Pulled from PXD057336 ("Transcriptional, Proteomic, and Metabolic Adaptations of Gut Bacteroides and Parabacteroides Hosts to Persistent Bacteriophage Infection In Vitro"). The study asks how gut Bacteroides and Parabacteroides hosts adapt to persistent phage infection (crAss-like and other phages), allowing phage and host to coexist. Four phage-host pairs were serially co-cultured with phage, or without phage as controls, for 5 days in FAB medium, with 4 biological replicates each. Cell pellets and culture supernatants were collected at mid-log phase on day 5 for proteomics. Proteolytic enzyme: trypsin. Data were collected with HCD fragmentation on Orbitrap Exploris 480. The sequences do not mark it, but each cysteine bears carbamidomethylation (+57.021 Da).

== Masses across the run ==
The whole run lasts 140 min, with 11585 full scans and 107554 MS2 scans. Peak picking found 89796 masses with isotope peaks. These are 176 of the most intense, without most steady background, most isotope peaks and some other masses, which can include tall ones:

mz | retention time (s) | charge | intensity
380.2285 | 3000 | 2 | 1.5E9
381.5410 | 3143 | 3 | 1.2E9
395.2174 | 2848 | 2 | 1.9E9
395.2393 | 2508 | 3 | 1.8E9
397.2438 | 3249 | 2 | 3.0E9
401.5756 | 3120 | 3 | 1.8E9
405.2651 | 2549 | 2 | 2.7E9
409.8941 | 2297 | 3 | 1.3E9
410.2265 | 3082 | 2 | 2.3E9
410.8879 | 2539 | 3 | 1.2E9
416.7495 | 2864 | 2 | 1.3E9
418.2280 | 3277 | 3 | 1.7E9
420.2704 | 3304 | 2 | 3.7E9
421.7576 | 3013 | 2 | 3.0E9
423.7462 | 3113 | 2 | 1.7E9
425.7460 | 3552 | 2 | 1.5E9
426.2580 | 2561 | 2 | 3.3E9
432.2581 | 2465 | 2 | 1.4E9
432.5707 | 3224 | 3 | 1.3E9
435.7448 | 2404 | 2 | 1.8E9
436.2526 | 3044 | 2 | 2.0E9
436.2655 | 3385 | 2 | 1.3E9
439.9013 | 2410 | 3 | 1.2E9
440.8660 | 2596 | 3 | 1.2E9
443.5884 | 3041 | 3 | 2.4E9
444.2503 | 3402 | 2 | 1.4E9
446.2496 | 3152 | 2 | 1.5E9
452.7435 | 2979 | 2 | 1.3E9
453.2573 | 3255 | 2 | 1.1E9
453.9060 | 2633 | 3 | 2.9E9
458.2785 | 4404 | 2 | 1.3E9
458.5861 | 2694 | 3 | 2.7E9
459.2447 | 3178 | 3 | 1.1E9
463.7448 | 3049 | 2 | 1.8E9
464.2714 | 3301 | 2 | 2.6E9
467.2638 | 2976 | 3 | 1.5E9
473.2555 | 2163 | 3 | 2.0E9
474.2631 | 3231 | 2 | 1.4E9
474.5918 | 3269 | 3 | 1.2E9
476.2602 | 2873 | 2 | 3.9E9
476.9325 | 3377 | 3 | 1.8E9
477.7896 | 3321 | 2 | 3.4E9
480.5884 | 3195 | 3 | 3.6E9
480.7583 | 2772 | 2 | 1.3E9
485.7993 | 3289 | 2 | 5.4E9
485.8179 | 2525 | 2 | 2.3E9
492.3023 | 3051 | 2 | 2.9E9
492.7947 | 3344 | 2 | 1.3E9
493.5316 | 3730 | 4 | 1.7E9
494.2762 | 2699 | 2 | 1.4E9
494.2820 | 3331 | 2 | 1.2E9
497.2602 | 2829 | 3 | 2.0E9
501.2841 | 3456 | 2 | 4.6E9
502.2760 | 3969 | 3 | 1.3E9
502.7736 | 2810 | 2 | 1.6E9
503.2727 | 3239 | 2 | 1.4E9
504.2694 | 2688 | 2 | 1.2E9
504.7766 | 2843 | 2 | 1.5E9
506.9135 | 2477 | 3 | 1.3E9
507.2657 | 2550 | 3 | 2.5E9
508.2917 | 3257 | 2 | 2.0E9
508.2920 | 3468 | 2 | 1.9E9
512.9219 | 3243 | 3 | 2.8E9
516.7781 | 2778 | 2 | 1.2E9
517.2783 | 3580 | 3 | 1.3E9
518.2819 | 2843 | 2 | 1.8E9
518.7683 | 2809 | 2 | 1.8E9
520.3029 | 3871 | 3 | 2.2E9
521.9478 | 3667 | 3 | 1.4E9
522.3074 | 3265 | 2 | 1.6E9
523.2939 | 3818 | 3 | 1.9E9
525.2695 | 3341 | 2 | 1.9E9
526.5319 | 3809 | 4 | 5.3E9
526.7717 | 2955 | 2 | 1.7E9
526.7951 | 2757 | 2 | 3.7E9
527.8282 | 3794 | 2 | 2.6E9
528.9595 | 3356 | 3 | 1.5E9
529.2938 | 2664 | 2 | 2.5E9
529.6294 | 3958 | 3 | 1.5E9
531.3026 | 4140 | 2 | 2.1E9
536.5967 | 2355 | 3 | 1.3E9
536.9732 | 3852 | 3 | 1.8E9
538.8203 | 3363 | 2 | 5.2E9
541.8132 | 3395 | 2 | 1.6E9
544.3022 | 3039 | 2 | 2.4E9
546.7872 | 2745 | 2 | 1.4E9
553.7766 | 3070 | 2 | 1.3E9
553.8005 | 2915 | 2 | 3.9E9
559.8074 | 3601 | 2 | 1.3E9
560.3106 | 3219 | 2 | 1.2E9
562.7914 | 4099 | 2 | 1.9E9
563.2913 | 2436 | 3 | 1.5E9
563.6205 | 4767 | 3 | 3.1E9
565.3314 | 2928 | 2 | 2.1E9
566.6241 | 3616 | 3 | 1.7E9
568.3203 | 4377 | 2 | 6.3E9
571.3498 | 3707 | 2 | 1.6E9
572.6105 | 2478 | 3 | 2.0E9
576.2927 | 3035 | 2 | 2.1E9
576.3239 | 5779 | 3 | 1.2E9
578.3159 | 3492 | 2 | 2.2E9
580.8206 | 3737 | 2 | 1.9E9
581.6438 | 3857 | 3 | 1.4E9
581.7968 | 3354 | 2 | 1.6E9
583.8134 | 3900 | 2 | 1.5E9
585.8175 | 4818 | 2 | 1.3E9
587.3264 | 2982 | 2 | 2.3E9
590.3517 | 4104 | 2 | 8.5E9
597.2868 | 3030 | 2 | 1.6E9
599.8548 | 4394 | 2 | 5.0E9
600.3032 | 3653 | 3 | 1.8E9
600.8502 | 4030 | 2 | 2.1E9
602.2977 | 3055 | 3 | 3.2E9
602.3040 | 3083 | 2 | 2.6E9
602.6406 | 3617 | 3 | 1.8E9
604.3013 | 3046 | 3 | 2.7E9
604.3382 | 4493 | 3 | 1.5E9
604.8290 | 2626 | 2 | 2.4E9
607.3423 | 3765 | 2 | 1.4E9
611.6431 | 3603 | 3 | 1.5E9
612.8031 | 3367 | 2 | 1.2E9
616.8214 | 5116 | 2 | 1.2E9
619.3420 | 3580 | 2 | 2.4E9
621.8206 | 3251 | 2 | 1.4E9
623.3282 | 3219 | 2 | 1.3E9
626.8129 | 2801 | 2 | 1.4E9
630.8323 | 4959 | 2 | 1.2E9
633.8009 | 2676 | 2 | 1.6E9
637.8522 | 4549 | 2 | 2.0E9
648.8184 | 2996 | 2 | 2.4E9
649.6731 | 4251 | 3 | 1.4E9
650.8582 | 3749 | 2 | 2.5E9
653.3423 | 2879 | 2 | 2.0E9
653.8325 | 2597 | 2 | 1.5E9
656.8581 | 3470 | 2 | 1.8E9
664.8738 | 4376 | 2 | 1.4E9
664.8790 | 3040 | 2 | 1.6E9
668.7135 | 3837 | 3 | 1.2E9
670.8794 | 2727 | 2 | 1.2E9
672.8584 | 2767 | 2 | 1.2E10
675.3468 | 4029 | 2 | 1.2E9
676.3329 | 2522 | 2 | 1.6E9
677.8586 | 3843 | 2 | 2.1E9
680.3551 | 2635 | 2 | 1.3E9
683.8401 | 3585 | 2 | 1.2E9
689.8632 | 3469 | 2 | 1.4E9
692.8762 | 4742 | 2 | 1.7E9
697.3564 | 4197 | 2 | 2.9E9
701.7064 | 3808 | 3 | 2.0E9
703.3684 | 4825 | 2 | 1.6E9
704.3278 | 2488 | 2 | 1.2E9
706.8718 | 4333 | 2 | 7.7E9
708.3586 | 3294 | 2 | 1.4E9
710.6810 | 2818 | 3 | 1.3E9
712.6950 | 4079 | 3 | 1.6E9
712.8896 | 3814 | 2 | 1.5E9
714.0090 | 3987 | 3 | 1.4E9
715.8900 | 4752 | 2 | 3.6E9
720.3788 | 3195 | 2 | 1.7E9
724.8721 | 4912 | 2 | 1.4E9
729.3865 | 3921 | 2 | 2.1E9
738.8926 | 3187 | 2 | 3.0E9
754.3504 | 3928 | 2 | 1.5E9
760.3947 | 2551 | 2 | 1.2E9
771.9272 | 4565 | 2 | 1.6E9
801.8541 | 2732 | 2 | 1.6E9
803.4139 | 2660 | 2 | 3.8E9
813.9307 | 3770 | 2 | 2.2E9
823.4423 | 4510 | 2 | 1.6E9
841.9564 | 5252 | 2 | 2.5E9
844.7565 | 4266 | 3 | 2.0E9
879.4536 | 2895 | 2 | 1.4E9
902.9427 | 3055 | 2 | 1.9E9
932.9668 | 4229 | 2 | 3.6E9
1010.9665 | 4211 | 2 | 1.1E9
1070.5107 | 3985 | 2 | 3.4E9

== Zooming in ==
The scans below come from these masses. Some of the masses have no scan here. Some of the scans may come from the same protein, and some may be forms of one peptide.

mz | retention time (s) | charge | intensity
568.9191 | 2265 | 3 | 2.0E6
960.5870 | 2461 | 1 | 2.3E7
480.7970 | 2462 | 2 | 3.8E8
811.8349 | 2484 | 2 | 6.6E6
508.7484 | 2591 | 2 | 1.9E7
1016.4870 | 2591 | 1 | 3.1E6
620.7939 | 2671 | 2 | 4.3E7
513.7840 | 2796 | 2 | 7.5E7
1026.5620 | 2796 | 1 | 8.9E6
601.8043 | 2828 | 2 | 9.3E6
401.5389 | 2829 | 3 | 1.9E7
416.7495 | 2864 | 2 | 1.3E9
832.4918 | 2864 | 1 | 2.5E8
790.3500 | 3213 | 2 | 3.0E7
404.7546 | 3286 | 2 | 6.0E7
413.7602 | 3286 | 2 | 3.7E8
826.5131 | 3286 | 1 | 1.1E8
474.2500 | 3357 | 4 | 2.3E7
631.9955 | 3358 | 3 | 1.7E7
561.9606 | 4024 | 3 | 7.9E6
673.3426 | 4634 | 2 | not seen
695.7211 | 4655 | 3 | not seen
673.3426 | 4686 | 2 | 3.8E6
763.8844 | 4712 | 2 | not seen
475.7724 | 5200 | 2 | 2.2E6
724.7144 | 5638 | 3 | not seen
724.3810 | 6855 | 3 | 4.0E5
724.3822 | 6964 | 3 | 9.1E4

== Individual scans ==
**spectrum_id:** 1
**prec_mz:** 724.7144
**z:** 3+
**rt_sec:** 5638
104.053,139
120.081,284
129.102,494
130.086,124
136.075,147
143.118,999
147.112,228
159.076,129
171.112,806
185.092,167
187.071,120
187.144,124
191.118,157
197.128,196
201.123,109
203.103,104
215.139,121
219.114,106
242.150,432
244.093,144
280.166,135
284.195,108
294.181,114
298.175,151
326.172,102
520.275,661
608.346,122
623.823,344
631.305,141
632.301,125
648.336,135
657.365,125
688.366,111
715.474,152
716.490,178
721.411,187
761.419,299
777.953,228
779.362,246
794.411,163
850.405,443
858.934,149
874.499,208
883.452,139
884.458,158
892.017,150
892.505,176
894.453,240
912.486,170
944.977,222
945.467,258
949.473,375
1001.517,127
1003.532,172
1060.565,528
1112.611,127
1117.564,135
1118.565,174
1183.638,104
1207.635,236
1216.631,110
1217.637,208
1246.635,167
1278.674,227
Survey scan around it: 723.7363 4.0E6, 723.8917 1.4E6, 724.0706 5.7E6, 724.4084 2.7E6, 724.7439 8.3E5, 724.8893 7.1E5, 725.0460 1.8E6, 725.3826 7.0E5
Best candidate: GILTAEGAEIVN[Deamidated]EENWGLKK 0.85
From: Small ribosomal subunit protein bS6 (rpsF, A0A139KNN7, Bacteroides intestinalis)
Identified fragments: a2 at 143.118 | b2 at 171.112 | y1-H2O at 129.102 | y16^2 at 894.453 | y1 at 147.112 | y17^2 at 944.977 | y10 at 1217.637 | y9 at 1118.565 | y8 at 1003.532 | y14^2 at 794.411 | y15^2 at 858.934 | y18^2 at 1001.517 | y1-NH3 at 130.086 | b3 at 284.195

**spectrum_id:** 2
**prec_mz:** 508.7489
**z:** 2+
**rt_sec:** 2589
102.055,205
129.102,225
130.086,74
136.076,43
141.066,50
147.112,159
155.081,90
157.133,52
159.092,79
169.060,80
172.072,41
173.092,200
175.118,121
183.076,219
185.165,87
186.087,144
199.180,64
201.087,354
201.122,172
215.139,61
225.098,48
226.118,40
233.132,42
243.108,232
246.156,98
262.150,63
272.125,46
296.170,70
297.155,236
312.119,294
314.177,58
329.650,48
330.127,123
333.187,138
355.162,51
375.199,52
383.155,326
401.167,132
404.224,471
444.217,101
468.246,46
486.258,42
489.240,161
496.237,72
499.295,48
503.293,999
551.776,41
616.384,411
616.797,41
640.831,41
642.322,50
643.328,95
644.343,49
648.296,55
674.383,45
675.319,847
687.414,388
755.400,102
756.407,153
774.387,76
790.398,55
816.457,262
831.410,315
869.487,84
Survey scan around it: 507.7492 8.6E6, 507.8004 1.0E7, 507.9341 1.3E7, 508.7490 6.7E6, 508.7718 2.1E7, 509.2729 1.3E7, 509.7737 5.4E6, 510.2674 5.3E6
Best candidate: ANGVWNEAR 0.99
From: DUF5017 domain-containing protein (DWZ32_12155, A0AB37MBX6, Bacteroides intestinalis)
Identified fragments: y5 at 675.319 | y7 at 831.410 | b3 at 243.108 | E immonium at 102.055 | y4 at 489.240 | b2 at 186.087 | y1 at 175.118 | y2 at 246.156 | b2-NH3 at 169.060 | W immonium at 159.092 | y6 at 774.387 | y3 at 375.199 | b3-H2O at 225.098 | y5-NH3^2 at 329.650

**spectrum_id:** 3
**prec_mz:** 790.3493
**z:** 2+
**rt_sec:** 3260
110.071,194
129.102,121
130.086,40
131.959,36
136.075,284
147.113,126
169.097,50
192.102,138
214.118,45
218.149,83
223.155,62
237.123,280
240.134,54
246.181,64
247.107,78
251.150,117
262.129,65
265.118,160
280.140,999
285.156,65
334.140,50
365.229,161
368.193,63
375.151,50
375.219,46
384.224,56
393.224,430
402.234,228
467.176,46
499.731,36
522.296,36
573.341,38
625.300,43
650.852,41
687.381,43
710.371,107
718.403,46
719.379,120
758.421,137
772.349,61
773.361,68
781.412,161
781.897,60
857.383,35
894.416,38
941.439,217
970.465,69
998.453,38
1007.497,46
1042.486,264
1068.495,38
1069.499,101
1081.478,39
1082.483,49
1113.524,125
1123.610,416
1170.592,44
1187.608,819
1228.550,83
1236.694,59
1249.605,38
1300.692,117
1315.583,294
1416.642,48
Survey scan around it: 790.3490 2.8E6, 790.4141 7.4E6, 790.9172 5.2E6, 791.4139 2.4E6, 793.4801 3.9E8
Best candidate: YTSDATCASTFEVK 0.99
From: DUF5017 domain-containing protein (DWZ32_12155, A0AB37MBX6, Bacteroides intestinalis)
Identified fragments: y12 at 1315.583 | Y immonium at 136.075 | a2 at 237.123 | y9 at 1042.486 | y8 at 941.439 | y7 at 781.412 | b2 at 265.118 | y1 at 147.113 | y10 at 1113.524 | y1-H2O at 129.102 | y6 at 710.371 | y11 at 1228.550 | b2-H2O at 247.107 | y2 at 246.181 | b3-H2O at 334.140 | internal-TSDA at 375.151 | y13 at 1416.642 | y3 at 375.219 | b4 at 467.176 | y1-NH3 at 130.086 | y4 at 522.296
Probable second peptide in the scan: AAHLPEQM[Oxidation]IQNIAK, charge 2, m/z 790.42; its peaks: y2 at 218.149 | b3 at 280.140 | b4 at 393.224 | b8 at 894.416 | b9 at 1007.497 | y10 at 1187.608 | b11 at 1249.605 | y11 at 1300.692

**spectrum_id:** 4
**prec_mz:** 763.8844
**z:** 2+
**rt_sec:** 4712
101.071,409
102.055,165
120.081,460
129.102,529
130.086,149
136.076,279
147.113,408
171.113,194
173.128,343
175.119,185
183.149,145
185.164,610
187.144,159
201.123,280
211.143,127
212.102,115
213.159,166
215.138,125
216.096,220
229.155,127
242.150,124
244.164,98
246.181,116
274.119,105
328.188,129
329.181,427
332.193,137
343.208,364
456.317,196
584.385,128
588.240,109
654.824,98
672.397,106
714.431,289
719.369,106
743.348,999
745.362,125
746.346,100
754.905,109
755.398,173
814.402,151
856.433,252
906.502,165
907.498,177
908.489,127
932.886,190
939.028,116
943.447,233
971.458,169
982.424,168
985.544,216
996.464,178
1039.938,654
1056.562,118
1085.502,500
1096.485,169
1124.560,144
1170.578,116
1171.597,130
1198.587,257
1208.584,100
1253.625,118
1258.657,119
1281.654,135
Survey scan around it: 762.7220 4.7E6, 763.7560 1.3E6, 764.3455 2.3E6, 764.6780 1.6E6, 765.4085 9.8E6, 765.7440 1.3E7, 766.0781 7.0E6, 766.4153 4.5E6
Best candidate: SIQINDLPGMDPAR 0.99
From: Glutamate racemase (murI, A0A412P4L4, Bacteroides intestinalis)
Identified fragments: y7 at 743.348 | y10 at 1085.502 | b3 at 329.181 | Q immonium at 101.071 | y3 at 343.208 | a2 at 173.128 | b2 at 201.123 | y11 at 1198.587 | y8 at 856.433 | y1 at 175.119 | y9 at 971.458 | y12-H2O^2 at 654.824

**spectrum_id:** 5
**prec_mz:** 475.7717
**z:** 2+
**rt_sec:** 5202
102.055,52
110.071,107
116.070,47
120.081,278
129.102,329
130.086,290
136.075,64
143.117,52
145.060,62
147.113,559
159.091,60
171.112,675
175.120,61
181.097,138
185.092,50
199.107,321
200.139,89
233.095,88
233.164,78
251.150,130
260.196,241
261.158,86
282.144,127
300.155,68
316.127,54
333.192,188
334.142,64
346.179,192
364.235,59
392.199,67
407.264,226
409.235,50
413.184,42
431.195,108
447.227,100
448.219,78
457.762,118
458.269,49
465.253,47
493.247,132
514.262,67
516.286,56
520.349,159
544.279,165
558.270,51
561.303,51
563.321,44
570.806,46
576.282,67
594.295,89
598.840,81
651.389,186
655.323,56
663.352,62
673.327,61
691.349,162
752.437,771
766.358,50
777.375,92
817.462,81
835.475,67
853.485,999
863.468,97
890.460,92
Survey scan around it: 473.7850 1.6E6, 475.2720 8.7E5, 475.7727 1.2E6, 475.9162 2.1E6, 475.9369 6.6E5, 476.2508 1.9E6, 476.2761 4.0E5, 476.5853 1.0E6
Best candidate: PTTMLFIK 0.99
From: DUF5017 domain-containing protein (DWZ32_12155, A0AB37MBX6, Bacteroides intestinalis)
Identified fragments: y7 at 853.485 | y6 at 752.437 | a2 at 171.112 | y1 at 147.113 | y1-H2O at 129.102 | b2 at 199.107 | y1-NH3 at 130.086 | F immonium at 120.081 | y2 at 260.196 | y3 at 407.264 | internal-TML at 346.179 | y5 at 651.389 | b5 at 544.279 | b6 at 691.349 | y4 at 520.349 | b2-H2O at 181.097 | internal-TMLF at 493.247 | b3-H2O at 282.144 | b4 at 431.195 | internal-TTML at 447.227 | internal-TM at 233.095 | internal-LF at 261.158 | internal-LF-CO at 233.164 | b3 at 300.155 | y7-H2O at 835.475 | internal-MLF at 392.199 | internal-TTM at 334.142 | a6 at 663.352 | a5 at 516.286 | b4-H2O at 413.184

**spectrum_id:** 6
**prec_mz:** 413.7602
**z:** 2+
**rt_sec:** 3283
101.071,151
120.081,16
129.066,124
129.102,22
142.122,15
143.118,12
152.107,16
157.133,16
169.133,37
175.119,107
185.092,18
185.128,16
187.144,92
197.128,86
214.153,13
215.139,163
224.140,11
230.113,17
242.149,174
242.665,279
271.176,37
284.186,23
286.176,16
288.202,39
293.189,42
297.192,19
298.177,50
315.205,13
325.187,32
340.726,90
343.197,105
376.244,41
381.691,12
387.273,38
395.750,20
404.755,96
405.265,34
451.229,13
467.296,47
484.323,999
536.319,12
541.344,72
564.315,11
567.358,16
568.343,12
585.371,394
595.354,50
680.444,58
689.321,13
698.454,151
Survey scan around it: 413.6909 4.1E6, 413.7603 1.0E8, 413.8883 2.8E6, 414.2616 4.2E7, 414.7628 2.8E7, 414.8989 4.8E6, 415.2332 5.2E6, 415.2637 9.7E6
Best candidate: GALTPVLR 0.99
From: DUF5017 domain-containing protein (DWZ32_12155, A0AB37MBX6, Bacteroides intestinalis)
Identified fragments: y4 at 484.323 | y5 at 585.371 | y4^2 at 242.665 | b3 at 242.149 | internal-LT at 215.139 | a2 at 101.071 | y6 at 698.454 | b2 at 129.066 | y1 at 175.119 | b4 at 343.197 | prec-H2O^2 at 404.755 | internal-LT-CO at 187.144 | y6-H2O^2 at 340.726 | internal-PV at 197.128 | y6-H2O at 680.444 | internal-TPV at 298.177 | y4-NH3 at 467.296 | y5^2 at 293.189 | y7-H2O^2 at 376.244 | y2 at 288.202 | y3 at 387.273 | y2-NH3 at 271.176 | internal-PV-CO at 169.133 | b4-H2O at 325.187 | y5-H2O^2 at 284.186 | internal-ALT at 286.176 | y5-H2O at 567.358 | internal-AL at 185.128 | internal-AL-CO at 157.133 | a3 at 214.153 | y5-NH3 at 568.343 | b3-H2O at 224.140

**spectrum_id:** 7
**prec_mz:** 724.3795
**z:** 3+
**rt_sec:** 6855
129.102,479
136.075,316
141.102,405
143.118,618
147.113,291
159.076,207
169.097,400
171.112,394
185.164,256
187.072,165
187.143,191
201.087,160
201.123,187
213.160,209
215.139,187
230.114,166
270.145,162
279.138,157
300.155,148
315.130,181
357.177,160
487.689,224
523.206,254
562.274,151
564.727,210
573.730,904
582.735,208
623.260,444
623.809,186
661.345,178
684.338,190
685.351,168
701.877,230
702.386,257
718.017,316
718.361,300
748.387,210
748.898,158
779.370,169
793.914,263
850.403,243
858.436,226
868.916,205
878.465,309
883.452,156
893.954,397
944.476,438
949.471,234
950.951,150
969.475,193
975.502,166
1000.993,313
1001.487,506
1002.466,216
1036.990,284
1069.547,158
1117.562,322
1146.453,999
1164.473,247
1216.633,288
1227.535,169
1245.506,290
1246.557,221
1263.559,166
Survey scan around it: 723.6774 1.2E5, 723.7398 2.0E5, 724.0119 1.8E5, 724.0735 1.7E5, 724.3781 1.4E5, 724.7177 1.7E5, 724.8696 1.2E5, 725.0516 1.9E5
Against scan 1, this peptide measures about 1.00 Da lighter. The peaks in common include that scan's b2 and y1. Moved by the same mass, divided by the ion's charge: scan 1's y9 to 1117.562, y10 to 1216.633, y14^2 to 793.914, y15^2 to 858.436, y16^2 to 893.954.
Best candidate: GILTAEGAEIVNEENWGLKK 0.90
From: Small ribosomal subunit protein bS6 (rpsF, A0A139KNN7, Bacteroides intestinalis)
Identified fragments: a2 at 143.118 | y1-H2O at 129.102 | y17^2 at 944.476 | y16^2 at 893.954 | b2 at 171.112 | y9 at 1117.562 | y1 at 147.113 | y10 at 1216.633 | y14^2 at 793.914 | y15^2 at 858.436

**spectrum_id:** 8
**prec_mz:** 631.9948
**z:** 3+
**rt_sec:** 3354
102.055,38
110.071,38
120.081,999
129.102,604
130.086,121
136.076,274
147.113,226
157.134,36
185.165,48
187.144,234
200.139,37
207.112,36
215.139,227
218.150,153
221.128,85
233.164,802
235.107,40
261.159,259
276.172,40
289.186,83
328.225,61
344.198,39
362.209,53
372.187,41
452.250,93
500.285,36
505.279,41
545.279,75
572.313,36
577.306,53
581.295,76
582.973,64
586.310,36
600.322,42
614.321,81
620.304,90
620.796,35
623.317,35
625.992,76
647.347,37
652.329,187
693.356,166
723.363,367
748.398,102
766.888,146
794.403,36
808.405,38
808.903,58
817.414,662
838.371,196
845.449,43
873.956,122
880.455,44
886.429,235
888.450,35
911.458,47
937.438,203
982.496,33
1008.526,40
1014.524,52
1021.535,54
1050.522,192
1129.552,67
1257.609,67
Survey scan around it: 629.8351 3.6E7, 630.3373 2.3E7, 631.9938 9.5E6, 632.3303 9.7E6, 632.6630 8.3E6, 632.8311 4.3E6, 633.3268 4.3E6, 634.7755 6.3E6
Best candidate: FLTFKQDKYAAEYAAK 0.99
From: Small ribosomal subunit protein bS6 (rpsF, A0A139KNN7, Bacteroides intestinalis)
Identified fragments: F immonium at 120.081 | a2 at 233.164 | y14^2 at 817.414 | y1-H2O at 129.102 | y7 at 723.363 | Y immonium at 136.076 | b2 at 261.159 | y8 at 886.429 | y1 at 147.113 | y6 at 652.329 | y12^2 at 693.356 | y2 at 218.150 | y13^2 at 766.888 | y15^2 at 873.956 | y1-NH3 at 130.086 | b6-NH3 at 748.398 | y4 at 452.250 | y11-H2O^2 at 620.304 | y3 at 289.186 | y5 at 581.295 | prec-H2O^3 at 625.992 | y14^3 at 545.279 | y11 at 1257.609 | y10 at 1129.552 | y15^3 at 582.973 | y14-NH3^2 at 808.903 | b3 at 362.209 | b9-H2O^2 at 577.306 | y9 at 1014.524 | b7 at 880.455 | internal-TFKQ at 505.279 | internal-KQD at 372.187 | internal-FK at 276.172 | internal-YA at 235.107 | b3-H2O at 344.198 | E immonium at 102.055 | y14-H2O^2 at 808.405 | y2-H2O at 200.139 | internal-YA-CO at 207.112 | b9^2 at 586.310 | internal-KQDK at 500.285 | y11-NH3^2 at 620.796
Probable second peptide in the scan: TIIVDSTVTCR, charge 2, m/z 632.83; its peaks: b2 at 215.139 | b3 at 328.225 | y7 at 838.371 | y8 at 937.438 | y9 at 1050.522

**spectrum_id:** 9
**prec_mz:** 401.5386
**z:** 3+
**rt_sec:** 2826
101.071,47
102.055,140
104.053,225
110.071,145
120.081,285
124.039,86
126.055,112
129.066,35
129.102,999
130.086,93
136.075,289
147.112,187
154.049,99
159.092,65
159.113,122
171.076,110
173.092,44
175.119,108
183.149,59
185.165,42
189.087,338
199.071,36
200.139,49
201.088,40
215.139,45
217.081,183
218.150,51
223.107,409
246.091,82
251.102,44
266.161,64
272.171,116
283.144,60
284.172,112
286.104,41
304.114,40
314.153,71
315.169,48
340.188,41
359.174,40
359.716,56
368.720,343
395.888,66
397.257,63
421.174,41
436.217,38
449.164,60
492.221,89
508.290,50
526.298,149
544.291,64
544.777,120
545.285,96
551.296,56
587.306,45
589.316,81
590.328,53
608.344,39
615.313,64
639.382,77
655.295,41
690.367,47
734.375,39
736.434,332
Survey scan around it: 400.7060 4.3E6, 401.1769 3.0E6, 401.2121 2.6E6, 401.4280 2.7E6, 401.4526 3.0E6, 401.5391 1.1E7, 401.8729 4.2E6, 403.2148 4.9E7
Best candidate: SESYPLEIHK 0.99
From: Glutamate racemase (murI, A0A412P4L4, Bacteroides intestinalis)
Identified fragments: y1-H2O at 129.102 | y6^2 at 368.720 | a2 at 189.087 | y6 at 736.434 | Y immonium at 136.075 | y1 at 147.112 | b2 at 217.081 | y4 at 526.298 | H immonium at 110.071 | E immonium at 102.055 | y2 at 284.172 | y1-NH3 at 130.086 | y5 at 639.382 | y2-H2O at 266.161 | y3 at 397.257 | b4-H2O at 449.164 | y6-H2O^2 at 359.716 | internal-PLEIH at 590.328 | y4-H2O at 508.290 | b3-H2O at 286.104 | internal-PLE at 340.188 | b3 at 304.114 | b2-H2O at 199.071

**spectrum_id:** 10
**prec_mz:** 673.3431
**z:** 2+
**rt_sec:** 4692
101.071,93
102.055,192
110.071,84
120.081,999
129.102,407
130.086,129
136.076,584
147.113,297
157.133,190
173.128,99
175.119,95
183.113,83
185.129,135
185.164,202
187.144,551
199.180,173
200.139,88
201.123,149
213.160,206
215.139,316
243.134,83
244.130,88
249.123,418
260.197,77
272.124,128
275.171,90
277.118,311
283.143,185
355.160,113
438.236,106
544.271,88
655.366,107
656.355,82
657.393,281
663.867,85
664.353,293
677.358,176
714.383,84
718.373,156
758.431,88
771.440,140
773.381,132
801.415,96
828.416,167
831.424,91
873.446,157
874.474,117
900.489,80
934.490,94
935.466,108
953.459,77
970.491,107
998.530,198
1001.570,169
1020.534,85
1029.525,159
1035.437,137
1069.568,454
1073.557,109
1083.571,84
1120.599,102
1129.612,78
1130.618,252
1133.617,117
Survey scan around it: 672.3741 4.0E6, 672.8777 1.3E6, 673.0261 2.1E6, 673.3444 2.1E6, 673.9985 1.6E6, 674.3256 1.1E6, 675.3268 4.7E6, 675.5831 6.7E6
Best candidate: FEAGLNYLYGAK 0.99
From: DUF5017 domain-containing protein (DWZ32_12155, A0AB37MBX6, Bacteroides intestinalis)
Identified fragments: F immonium at 120.081 | Y immonium at 136.076 | y10 at 1069.568 | a2 at 249.123 | y1-H2O at 129.102 | b2 at 277.118 | y1 at 147.113 | y9 at 998.530 | E immonium at 102.055 | y2-NH3 at 201.123 | y1-NH3 at 130.086 | y4 at 438.236 | y3 at 275.171 | y2-H2O at 200.139 | y6 at 714.383

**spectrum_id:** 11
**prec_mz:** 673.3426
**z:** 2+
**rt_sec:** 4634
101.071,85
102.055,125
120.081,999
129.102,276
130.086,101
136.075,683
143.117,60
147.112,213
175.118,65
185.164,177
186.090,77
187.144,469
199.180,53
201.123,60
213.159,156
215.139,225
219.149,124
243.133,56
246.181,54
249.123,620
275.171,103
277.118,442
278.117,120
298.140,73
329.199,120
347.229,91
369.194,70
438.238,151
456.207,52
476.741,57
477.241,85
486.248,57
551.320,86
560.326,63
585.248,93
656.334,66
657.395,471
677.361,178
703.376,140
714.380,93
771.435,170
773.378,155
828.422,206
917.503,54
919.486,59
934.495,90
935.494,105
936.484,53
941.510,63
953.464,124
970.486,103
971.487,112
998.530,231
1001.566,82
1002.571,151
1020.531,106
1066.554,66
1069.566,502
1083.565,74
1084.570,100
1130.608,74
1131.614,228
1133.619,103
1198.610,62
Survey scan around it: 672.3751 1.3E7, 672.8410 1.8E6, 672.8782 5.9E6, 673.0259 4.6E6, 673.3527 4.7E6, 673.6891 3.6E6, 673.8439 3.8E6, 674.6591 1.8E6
The same precursor as scan 10. Shared peaks include that scan's b2, y1, y3, y4, y6, y9 and y10.
Best candidate: FEAGLNYLYGAK 0.99
From: DUF5017 domain-containing protein (DWZ32_12155, A0AB37MBX6, Bacteroides intestinalis)
Identified fragments: F immonium at 120.081 | Y immonium at 136.075 | a2 at 249.123 | y10 at 1069.566 | b2 at 277.118 | y1-H2O at 129.102 | y9 at 998.530 | y1 at 147.112 | y7 at 828.422 | y4 at 438.238 | E immonium at 102.055 | y3 at 275.171 | y1-NH3 at 130.086 | y6 at 714.380 | y5 at 551.320 | y8 at 941.510 | y11 at 1198.610 | y2-NH3 at 201.123
Probable second peptide in the scan: QGLKLEADDLYNPGGVSLK, charge 3, m/z 673.02; its peaks: y3 at 347.229 | y7 at 657.395 | y8 at 771.435 | y9 at 934.495 | b9 at 970.486 | b10 at 1083.565

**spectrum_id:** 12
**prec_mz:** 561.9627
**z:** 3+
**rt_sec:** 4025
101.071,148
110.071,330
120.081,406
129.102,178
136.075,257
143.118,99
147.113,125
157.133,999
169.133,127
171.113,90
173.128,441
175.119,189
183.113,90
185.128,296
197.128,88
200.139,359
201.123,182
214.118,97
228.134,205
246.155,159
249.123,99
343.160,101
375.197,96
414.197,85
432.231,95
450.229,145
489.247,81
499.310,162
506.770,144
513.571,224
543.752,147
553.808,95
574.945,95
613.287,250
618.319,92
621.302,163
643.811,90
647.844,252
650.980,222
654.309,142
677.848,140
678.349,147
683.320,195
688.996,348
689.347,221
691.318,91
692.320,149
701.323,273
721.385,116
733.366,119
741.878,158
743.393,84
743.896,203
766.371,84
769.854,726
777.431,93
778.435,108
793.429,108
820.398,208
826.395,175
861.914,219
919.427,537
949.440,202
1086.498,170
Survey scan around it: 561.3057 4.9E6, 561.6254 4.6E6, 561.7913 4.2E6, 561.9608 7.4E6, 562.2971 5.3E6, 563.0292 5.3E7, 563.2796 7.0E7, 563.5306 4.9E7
Best candidate: SIQINDLPGMDPARR selected as M+1 0.99
From: Glutamate racemase (murI, A0A412P4L4, Bacteroides intestinalis)
Identified fragments: a2 at 173.128 | y1 at 175.119 | b2 at 201.123 | y11^2 at 621.302 | y4 at 499.310 | y13^2 at 741.878 | Q immonium at 101.071 | y12^2 M+1 at 678.349 | y8^2 at 450.229 | y9^2 at 506.770 | b6-NH3 at 654.309 | y12^2 at 677.848 | y13-NH3^2 at 733.366 | b2-H2O at 183.113

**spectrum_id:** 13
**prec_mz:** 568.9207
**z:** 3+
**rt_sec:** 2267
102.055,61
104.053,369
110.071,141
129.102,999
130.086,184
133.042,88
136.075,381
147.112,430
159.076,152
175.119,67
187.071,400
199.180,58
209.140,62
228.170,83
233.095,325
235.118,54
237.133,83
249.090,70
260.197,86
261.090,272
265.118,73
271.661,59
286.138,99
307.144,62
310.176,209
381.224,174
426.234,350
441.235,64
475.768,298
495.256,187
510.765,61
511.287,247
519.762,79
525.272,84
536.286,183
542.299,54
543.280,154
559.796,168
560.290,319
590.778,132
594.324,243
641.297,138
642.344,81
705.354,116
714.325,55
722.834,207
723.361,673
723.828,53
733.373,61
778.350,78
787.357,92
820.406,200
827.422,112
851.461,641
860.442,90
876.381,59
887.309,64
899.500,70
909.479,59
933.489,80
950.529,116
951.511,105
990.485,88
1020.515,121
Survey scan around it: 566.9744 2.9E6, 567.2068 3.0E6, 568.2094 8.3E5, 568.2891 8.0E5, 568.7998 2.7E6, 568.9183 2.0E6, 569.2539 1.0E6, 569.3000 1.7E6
Best candidate: MEYTCSLSQSHPHK 0.99
From: DUF4175 domain-containing protein (BILFYP9_03832, A0A6N2WV48, Bacteroides intestinalis)
Identified fragments: y1-H2O at 129.102 | y1 at 147.112 | Y immonium at 136.075 | M immonium at 104.053 | a2 at 233.095 | b2 at 261.090 | y12^2 at 722.834 | y7 at 820.406 | y1-NH3 at 130.086 | y3 at 381.224 | H immonium at 110.071 | y11^2 at 641.297 | y10^2 at 590.778 | y9 at 1020.515 | y13^2 at 787.357 | C(cam) immonium at 133.042 | y8 at 933.489 | y13-H2O^2 at 778.350 | y6 at 733.373 | E immonium at 102.055 | y9^2 at 510.765 | y12-NH3^2 at 714.325
Probable second peptide in the scan: DAVKEVGQYK, charge 2, m/z 568.80; its peaks: b2 at 187.071 | b3 at 286.138 | y2 at 310.176 | y4 at 495.256 | b5 at 543.280 | y5 at 594.324 | b6 at 642.344 | y6 at 723.361 | b8 at 827.422 | y7 at 851.461 | y8 at 950.529 | b9 at 990.485

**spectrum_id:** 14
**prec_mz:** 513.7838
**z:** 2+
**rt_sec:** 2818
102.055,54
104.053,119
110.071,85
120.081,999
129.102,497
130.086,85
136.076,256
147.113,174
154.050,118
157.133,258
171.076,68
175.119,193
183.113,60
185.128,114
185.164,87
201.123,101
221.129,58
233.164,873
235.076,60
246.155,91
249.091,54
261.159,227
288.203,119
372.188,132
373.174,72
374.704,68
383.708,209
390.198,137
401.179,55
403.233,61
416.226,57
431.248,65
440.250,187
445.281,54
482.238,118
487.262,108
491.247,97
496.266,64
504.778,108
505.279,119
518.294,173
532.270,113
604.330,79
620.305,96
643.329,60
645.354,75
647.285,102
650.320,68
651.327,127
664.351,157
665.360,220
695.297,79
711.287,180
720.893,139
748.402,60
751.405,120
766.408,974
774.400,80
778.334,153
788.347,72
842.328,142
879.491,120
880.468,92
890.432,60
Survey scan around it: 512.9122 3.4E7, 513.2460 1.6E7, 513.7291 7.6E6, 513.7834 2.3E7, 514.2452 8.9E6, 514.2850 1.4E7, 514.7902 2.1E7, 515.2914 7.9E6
Against scan 8, this peptide measures about 867.41 Da lighter. The peaks in common include that scan's b2 and y1. Moved by the same mass, divided by the ion's charge: that scan's y11 to 390.198 (y3 here), y14^2 to 383.708 (y6^2 here), y15^2 to 440.250 (y7^2 here).
Best candidate: FLTFKQDK 0.99
From: Small ribosomal subunit protein bS6 (rpsF, A0A139KNN7, Bacteroides intestinalis)
Identified fragments: F immonium at 120.081 | y6 at 766.408 | a2 at 233.164 | y1-H2O at 129.102 | b2 at 261.159 | y5 at 665.360 | y6^2 at 383.708 | y7^2 at 440.250 | y1 at 147.113 | y4 at 518.294 | y3 at 390.198 | y3-H2O at 372.188 | y7 at 879.491 | internal-TFKQ at 505.279 | prec-H2O^2 at 504.778 | y1-NH3 at 130.086 | y3-NH3 at 373.174 | b6-NH3^2 at 374.704 | y7-H2O^2 at 431.248 | b6-NH3 at 748.402

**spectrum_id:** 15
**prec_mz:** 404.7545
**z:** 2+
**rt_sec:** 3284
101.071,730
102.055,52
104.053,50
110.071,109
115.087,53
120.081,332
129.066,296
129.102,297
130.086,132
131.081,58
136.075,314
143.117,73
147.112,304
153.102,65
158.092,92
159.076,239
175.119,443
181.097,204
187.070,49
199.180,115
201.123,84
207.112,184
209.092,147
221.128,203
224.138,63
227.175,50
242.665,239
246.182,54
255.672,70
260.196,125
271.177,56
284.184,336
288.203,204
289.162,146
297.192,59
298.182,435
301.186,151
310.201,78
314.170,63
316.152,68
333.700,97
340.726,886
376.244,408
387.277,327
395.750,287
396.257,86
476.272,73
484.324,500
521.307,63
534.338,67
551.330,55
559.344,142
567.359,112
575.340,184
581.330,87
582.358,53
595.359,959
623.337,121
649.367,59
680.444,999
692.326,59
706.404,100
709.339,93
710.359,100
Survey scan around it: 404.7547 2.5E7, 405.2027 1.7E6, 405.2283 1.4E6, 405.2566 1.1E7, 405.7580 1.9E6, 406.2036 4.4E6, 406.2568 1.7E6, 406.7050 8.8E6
Against scan 6, the neutral mass is about 18.01 Da lighter. Shared peaks include scan 6's b2, y1, y2, y4 and y4^2. Shifted by that mass, divided by the ion's charge: that scan's y5 to 567.359, y5^2 to 284.184, y6 to 680.444.
Best candidate: GALT[Dehydrated]PVLR 0.90
From: DUF5017 domain-containing protein (DWZ32_12155, A0AB37MBX6, Bacteroides intestinalis)
Identified fragments: y6 at 680.444 | y6^2 at 340.726 | a2 at 101.071 | y4 at 484.324 | y1 at 175.119 | y7^2 at 376.244 | y5^2 at 284.184 | b2 at 129.066 | prec-H2O^2 at 395.750 | y4^2 at 242.665 | internal-T[Dehydrated]P at 181.097 | y2 at 288.203 | y5 at 567.359 | y1-NH3 at 158.092 | internal-T[Dehydrated]P-CO at 153.102 | b3-H2O at 224.138 | b6 at 521.307 | y2-NH3 at 271.177

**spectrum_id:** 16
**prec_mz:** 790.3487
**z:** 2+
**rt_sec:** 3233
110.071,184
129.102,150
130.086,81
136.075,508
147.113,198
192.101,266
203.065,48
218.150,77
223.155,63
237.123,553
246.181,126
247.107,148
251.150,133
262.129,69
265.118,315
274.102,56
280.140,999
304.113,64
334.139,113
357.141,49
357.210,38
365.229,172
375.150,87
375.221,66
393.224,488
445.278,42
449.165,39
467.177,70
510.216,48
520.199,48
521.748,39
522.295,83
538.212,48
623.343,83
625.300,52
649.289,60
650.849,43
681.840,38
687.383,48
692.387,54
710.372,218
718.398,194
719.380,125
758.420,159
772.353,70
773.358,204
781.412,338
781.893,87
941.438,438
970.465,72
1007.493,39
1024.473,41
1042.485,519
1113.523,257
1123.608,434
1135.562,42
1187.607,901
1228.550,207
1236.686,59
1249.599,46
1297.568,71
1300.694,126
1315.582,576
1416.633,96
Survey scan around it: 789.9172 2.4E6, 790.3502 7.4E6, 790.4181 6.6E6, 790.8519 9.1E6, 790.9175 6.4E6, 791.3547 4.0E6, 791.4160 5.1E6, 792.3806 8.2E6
The same precursor as scan 3 and at about the same time. Shared peaks include scan 3's y6, y7, y8, y9, y10, y11, y12 and y13.
Best candidate: YTSDATCASTFEVK 0.99
From: DUF5017 domain-containing protein (DWZ32_12155, A0AB37MBX6, Bacteroides intestinalis)
Identified fragments: y12 at 1315.582 | a2 at 237.123 | y9 at 1042.485 | Y immonium at 136.075 | y8 at 941.438 | y7 at 781.412 | b2 at 265.118 | y10 at 1113.523 | y6 at 710.372 | y11 at 1228.550 | y1 at 147.113 | y1-H2O at 129.102 | b2-H2O at 247.107 | y2 at 246.181 | b3-H2O at 334.139 | y13 at 1416.633 | internal-TSDA at 375.150 | y5 at 623.343 | y4 at 522.295 | y1-NH3 at 130.086 | y12-H2O at 1297.568 | b4 at 467.177 | y3 at 375.221 | internal-TSD at 304.113 | y12-H2O^2 at 649.289 | internal-SDA at 274.102 | a5 at 510.216 | b5 at 538.212 | b5-H2O at 520.199 | internal-SD at 203.065 | y9-H2O at 1024.473 | b4-H2O at 449.165 | y9^2 at 521.748 | y3-H2O at 357.210
Probable second peptide in the scan: AAHLPEQM[Oxidation]IQNIAK, charge 2, m/z 790.42; its peaks: y2 at 218.150 | b3 at 280.140 | b4 at 393.224 | y4 at 445.278 | b9 at 1007.493 | b10 at 1135.562 | y10 at 1187.607 | b11 at 1249.599 | y11 at 1300.694

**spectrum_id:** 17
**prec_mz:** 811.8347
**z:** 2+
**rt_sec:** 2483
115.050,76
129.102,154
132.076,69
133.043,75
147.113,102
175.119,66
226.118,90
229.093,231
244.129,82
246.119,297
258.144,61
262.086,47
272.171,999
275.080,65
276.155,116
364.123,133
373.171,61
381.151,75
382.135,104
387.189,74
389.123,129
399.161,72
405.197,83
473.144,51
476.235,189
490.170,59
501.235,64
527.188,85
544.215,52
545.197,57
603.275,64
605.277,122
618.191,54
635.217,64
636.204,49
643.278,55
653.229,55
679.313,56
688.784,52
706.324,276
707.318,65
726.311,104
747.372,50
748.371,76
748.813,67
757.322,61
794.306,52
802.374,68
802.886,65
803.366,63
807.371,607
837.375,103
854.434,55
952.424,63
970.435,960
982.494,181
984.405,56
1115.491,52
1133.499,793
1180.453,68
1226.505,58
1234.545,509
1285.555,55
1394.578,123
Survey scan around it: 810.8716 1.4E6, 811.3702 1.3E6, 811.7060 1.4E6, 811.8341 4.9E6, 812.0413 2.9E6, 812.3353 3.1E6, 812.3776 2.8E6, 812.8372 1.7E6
Best candidate: GGNCTYYTTEAEEK 0.99
From: Glutamate racemase (murI, A0A412P4L4, Bacteroides intestinalis)
Identified fragments: y8 at 970.435 | y9 at 1133.499 | y7 at 807.371 | y10 at 1234.545 | y6 at 706.324 | b3 at 229.093 | y4 at 476.235 | y1-H2O at 129.102 | b4 at 389.123 | y11 at 1394.578 | y5 at 605.277 | y2 at 276.155 | y1 at 147.113 | y3 at 405.197 | b2 at 115.050 | C(cam) immonium at 133.043 | y3-H2O at 387.189 | internal-NC at 275.080 | b6-H2O at 635.217 | y8-H2O at 952.424 | y2-H2O at 258.144 | b5 at 490.170 | b6 at 653.229 | y11-H2O^2 at 688.784 | y9-H2O at 1115.491 | b5-NH3 at 473.144 | b6-NH3 at 636.204 | internal-CT at 262.086
Probable second peptide in the scan: SGVEQKPQQPQNQM[Oxidation]SFSEDPR, charge 3, m/z 811.71; its peaks: y1 at 175.119 | b3 at 244.129 | y2 at 272.171 | b4 at 373.171 | y5 at 603.275 | y7 at 837.375 | b8 at 854.434 | b9 at 982.494 | y8 at 984.405 | y10 at 1226.505

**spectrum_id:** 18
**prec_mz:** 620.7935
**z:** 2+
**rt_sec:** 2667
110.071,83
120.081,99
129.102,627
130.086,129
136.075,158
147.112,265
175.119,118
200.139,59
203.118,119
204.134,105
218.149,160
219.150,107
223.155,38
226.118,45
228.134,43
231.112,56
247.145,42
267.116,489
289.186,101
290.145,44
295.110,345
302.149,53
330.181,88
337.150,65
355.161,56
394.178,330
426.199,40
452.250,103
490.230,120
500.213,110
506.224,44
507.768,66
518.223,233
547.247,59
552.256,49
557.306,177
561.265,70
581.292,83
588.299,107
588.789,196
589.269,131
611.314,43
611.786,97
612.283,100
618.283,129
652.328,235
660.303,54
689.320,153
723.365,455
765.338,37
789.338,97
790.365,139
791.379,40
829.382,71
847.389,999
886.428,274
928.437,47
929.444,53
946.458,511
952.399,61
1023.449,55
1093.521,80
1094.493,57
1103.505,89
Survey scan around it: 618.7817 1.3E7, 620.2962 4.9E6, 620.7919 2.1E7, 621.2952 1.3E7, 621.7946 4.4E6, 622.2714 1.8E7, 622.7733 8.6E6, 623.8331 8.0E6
Compared with scan 8, this peptide measures about 653.39 Da lighter. Recurring here: that scan's y1, y2, y3, y4, y5, y6, y7 and y8.
Best candidate: [Gln->pyro-Glu]-QDKYAAEYAAK 0.99
From: Small ribosomal subunit protein bS6 (rpsF, A0A139KNN7, Bacteroides intestinalis)
Identified fragments: y1-H2O at 129.102 | y7 at 723.365 | y8 at 886.428 | y1 at 147.112 | y6 at 652.328 | b4 at 518.223 | y2 at 218.149 | Y immonium at 136.075 | y1-NH3 at 130.086 | a4 at 490.230 | b4-H2O at 500.213 | y4 at 452.250 | y3 at 289.186 | prec-NH3^2 at 612.283 | b7 at 789.338 | prec-H2O^2 at 611.786 | y5 at 581.292 | y9^2 at 507.768 | b3-H2O at 337.150 | b8 at 952.399 | y2-H2O at 200.139 | b3 at 355.161 | b9 at 1023.449 | b6 at 660.303
Probable second peptide in the scan: M[Oxidation]FVGTAAQEDR, charge 2, m/z 620.78; its peaks: y1 at 175.119 | y2 at 290.145 | b2 at 295.110 | b3 at 394.178 | y4 at 547.247 | y5 at 618.283 | y6 at 689.320 | y7 at 790.365 | y8 at 847.389 | y9 at 946.458 | y10 at 1093.521

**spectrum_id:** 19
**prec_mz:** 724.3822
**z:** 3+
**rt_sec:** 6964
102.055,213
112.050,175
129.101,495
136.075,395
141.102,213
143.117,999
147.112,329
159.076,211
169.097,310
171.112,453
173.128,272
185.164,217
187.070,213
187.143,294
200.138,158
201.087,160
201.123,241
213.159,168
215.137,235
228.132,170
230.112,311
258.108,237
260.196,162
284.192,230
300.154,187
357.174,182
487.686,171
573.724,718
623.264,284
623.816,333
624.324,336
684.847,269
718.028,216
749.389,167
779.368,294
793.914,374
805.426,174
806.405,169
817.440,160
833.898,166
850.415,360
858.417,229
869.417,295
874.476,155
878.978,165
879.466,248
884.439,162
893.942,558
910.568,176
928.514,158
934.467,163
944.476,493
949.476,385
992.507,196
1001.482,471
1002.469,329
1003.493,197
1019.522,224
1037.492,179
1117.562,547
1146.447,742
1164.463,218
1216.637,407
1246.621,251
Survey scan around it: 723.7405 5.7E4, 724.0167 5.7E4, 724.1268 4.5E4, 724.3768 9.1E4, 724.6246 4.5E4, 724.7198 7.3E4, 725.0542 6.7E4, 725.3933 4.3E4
Same precursor as scan 7, but 2 min later. The peaks in common include that scan's b2, y1, y9, y10, y14^2, y15^2, y16^2 and y17^2.
Best candidate: GILTAEGAEIVNEENWGLKK 0.90
From: Small ribosomal subunit protein bS6 (rpsF, A0A139KNN7, Bacteroides intestinalis)
Identified fragments: a2 at 143.117 | y16^2 at 893.942 | y9 at 1117.562 | y1-H2O at 129.101 | y17^2 at 944.476 | b2 at 171.112 | y10 at 1216.637 | y14^2 at 793.914 | b7-H2O at 624.324 | y1 at 147.112 | internal-AEG at 258.108 | b3 at 284.192 | y15^2 at 858.417 | E immonium at 102.055 | y18-NH3^2 at 992.507 | y7 at 874.476

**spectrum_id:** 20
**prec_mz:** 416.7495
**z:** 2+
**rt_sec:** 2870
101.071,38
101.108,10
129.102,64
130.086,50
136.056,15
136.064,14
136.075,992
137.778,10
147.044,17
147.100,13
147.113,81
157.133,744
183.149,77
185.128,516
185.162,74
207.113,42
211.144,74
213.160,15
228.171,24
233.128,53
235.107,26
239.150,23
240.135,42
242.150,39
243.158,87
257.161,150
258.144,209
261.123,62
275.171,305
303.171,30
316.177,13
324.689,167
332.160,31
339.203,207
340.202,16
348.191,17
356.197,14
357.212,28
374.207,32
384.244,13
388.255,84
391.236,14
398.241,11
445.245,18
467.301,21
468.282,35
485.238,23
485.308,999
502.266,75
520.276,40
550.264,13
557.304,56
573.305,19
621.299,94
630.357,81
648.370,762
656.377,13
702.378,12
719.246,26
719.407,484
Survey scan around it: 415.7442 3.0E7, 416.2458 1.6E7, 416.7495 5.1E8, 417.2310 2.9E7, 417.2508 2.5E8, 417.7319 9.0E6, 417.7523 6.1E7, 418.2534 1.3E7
Best candidate: LAYPIQK 0.99
From: Small ribosomal subunit protein bS6 (rpsF, A0A139KNN7, Bacteroides intestinalis)
Identified fragments: y4 at 485.308 | Y immonium at 136.075 | y5 at 648.370 | a2 at 157.133 | b2 at 185.128 | y6 at 719.407 | y2 at 275.171 | y2-NH3 at 258.144 | internal-PIQ at 339.203 | y5^2 at 324.689 | y2-H2O at 257.161 | y4^2 at 243.158 | y3 at 388.255 | y1 at 147.113 | internal-PI-CO at 183.149 | internal-YPIQ at 502.266 | internal-PI at 211.144 | y1-H2O at 129.102 | internal-YP at 261.123 | internal-YP-CO at 233.128 | y1-NH3 at 130.086 | internal-AY-CO at 207.113 | internal-IQ at 242.150 | Q immonium at 101.071 | y4-NH3 at 468.282 | internal-YPI at 374.207 | internal-AYP at 332.160 | internal-AY at 235.107 | y4-H2O at 467.301 | b4 at 445.245 | b3 at 348.191 | y5-NH3^2 at 316.177 | y6-NH3 at 702.378 | K immonium at 101.108

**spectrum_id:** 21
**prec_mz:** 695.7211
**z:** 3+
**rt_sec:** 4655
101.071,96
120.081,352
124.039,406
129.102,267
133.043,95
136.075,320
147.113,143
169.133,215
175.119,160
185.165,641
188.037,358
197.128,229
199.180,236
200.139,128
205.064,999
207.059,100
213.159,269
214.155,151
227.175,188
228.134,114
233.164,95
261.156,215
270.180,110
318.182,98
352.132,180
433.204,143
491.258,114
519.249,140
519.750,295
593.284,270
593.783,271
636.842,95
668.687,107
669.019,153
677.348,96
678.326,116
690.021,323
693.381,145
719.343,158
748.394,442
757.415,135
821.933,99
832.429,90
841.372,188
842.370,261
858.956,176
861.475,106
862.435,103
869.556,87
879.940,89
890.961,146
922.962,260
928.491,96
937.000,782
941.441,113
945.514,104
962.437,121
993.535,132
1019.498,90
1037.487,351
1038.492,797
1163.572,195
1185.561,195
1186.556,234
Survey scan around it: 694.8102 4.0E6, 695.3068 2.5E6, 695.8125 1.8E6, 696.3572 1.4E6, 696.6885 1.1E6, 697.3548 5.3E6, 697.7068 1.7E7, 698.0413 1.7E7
Best candidate: VLGVIRPTVECIGSITQSR 0.90
From: Glutamate racemase (murI, A0A412P4L4, Bacteroides intestinalis)
Identified fragments: y17^2 at 937.000 | a2 at 185.165 | y7 at 748.394 | b2 at 213.159 | y15^2 at 858.956 | y1 at 175.119 | y18^2 at 993.535 | y4 at 491.258 | b3 at 270.180 | y8 at 861.475 | y17-NH3^2 at 928.491 | Q immonium at 101.071 | C(cam) immonium at 133.043

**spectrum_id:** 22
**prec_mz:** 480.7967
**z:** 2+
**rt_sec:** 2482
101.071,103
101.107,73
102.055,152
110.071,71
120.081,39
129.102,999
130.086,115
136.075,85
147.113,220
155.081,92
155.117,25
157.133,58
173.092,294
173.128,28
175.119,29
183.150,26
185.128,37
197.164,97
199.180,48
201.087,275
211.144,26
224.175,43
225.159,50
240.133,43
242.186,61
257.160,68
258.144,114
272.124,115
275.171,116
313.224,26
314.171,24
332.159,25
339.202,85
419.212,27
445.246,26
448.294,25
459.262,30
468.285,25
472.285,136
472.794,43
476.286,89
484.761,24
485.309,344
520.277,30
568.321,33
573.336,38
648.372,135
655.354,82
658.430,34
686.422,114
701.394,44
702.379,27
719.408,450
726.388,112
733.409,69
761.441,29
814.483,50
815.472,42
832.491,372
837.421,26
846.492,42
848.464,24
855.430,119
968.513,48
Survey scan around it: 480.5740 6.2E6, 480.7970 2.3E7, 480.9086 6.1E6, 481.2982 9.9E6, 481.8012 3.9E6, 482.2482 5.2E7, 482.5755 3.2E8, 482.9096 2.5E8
Against scan 20, the neutral mass is about 128.09 Da heavier. Shared peaks include scan 20's y1, y2, y4, y5 and y6. Moved by the same mass: that scan's b2 to 313.224 (b3 here), b3 to 476.286 (b4 here), b4 to 573.336 (b5 here).
Best candidate: KLAYPIQK 0.99
From: Small ribosomal subunit protein bS6 (rpsF, A0A139KNN7, Bacteroides intestinalis)
Identified fragments: y1-H2O at 129.102 | y6 at 719.408 | y7 at 832.491 | y4 at 485.309 | y1 at 147.113 | prec-NH3^2 at 472.285 | y5 at 648.372 | y2 at 275.171 | y1-NH3 at 130.086 | b6 at 686.422 | y2-NH3 at 258.144 | Q immonium at 101.071 | b4 at 476.286 | Y immonium at 136.075 | internal-PIQ at 339.202 | a1 at 101.107 | y2-H2O at 257.160 | b2 at 242.186 | internal-LA-CO at 157.133 | b2-NH3 at 225.159 | b7 at 814.483 | b2-H2O at 224.175 | y7-NH3 at 815.472 | b5 at 573.336 | internal-LA at 185.128 | a6 at 658.430 | b4-NH3 at 459.262 | y6-NH3 at 702.379 | b3 at 313.224 | internal-PI-CO at 183.150 | internal-LAYP at 445.246 | internal-PI at 211.144 | internal-AYP at 332.159 | y4-NH3 at 468.285 | a4 at 448.294
Probable second peptide in the scan: AEAEALEASGHNLK, charge 3, m/z 480.57; its peaks: b2 at 201.087 | b3 at 272.124 | y5 at 568.321 | y6 at 655.354 | y7 at 726.388 | y8 at 855.430 | y9 at 968.513

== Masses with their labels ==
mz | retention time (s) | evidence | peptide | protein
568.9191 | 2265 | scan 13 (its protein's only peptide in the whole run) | MEYTCSLSQSHPHK | DUF4175 domain-containing protein (A0A6N2WV48) (rests on one peptide)
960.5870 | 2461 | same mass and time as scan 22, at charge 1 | KLAYPIQK | rpsF
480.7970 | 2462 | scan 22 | KLAYPIQK | rpsF
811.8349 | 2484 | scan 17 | GGNCTYYTTEAEEK | murI
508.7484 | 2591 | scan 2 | ANGVWNEAR | DUF5017 domain-containing protein (A0AB37MBX6)
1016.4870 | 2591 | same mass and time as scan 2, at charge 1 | ANGVWNEAR | DUF5017 domain-containing protein (A0AB37MBX6)
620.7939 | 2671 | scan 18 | [Gln->pyro-Glu]-QDKYAAEYAAK | rpsF
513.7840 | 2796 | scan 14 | FLTFKQDK | rpsF
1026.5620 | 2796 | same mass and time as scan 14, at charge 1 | FLTFKQDK | rpsF
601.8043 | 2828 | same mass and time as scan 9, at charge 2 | SESYPLEIHK | murI
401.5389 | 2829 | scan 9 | SESYPLEIHK | murI
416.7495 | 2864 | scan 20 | LAYPIQK | rpsF
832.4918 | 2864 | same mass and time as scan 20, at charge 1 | LAYPIQK | rpsF
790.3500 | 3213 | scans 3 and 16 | YTSDATCASTFEVK | DUF5017 domain-containing protein (A0AB37MBX6)
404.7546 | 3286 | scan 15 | GALT[Dehydrated]PVLR | DUF5017 domain-containing protein (A0AB37MBX6)
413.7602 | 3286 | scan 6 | GALTPVLR | DUF5017 domain-containing protein (A0AB37MBX6)
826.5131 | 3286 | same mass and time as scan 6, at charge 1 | GALTPVLR | DUF5017 domain-containing protein (A0AB37MBX6)
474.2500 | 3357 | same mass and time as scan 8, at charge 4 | FLTFKQDKYAAEYAAK | rpsF
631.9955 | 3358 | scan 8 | FLTFKQDKYAAEYAAK | rpsF
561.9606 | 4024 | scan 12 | SIQINDLPGMDPARR selected as M+1 | murI
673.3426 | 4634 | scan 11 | FEAGLNYLYGAK | DUF5017 domain-containing protein (A0AB37MBX6)
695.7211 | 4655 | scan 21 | VLGVIRPTVECIGSITQSR | murI
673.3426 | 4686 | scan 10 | FEAGLNYLYGAK | DUF5017 domain-containing protein (A0AB37MBX6)
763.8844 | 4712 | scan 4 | SIQINDLPGMDPAR | murI
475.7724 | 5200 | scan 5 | PTTMLFIK | DUF5017 domain-containing protein (A0AB37MBX6)
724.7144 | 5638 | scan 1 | GILTAEGAEIVN[Deamidated]EENWGLKK | rpsF
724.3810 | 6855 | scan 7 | GILTAEGAEIVNEENWGLKK | rpsF
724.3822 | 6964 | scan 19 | GILTAEGAEIVNEENWGLKK | rpsF

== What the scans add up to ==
- Scans 1, 7, 8, 14, 18, 19, 20 and 22: 6 peptides of Small ribosomal subunit protein bS6 (rpsF, A0A139KNN7, Bacteroides intestinalis). These scans cover residues 28-54 and 88-103 of its 114 residues.
- Scans 2, 3, 5, 6, 10, 11, 15 and 16: 5 peptides of DUF5017 domain-containing protein (DWZ32_12155, A0AB37MBX6, Bacteroides intestinalis). These scans cover residues 641-657, 718-737 and 794-807 of its 814 residues.
- Scans 4, 9, 12, 17 and 21: 5 peptides of Glutamate racemase (murI, A0A412P4L4, Bacteroides intestinalis). These scans cover residues 89-122, 135-144 and 246-259 of its 279 residues.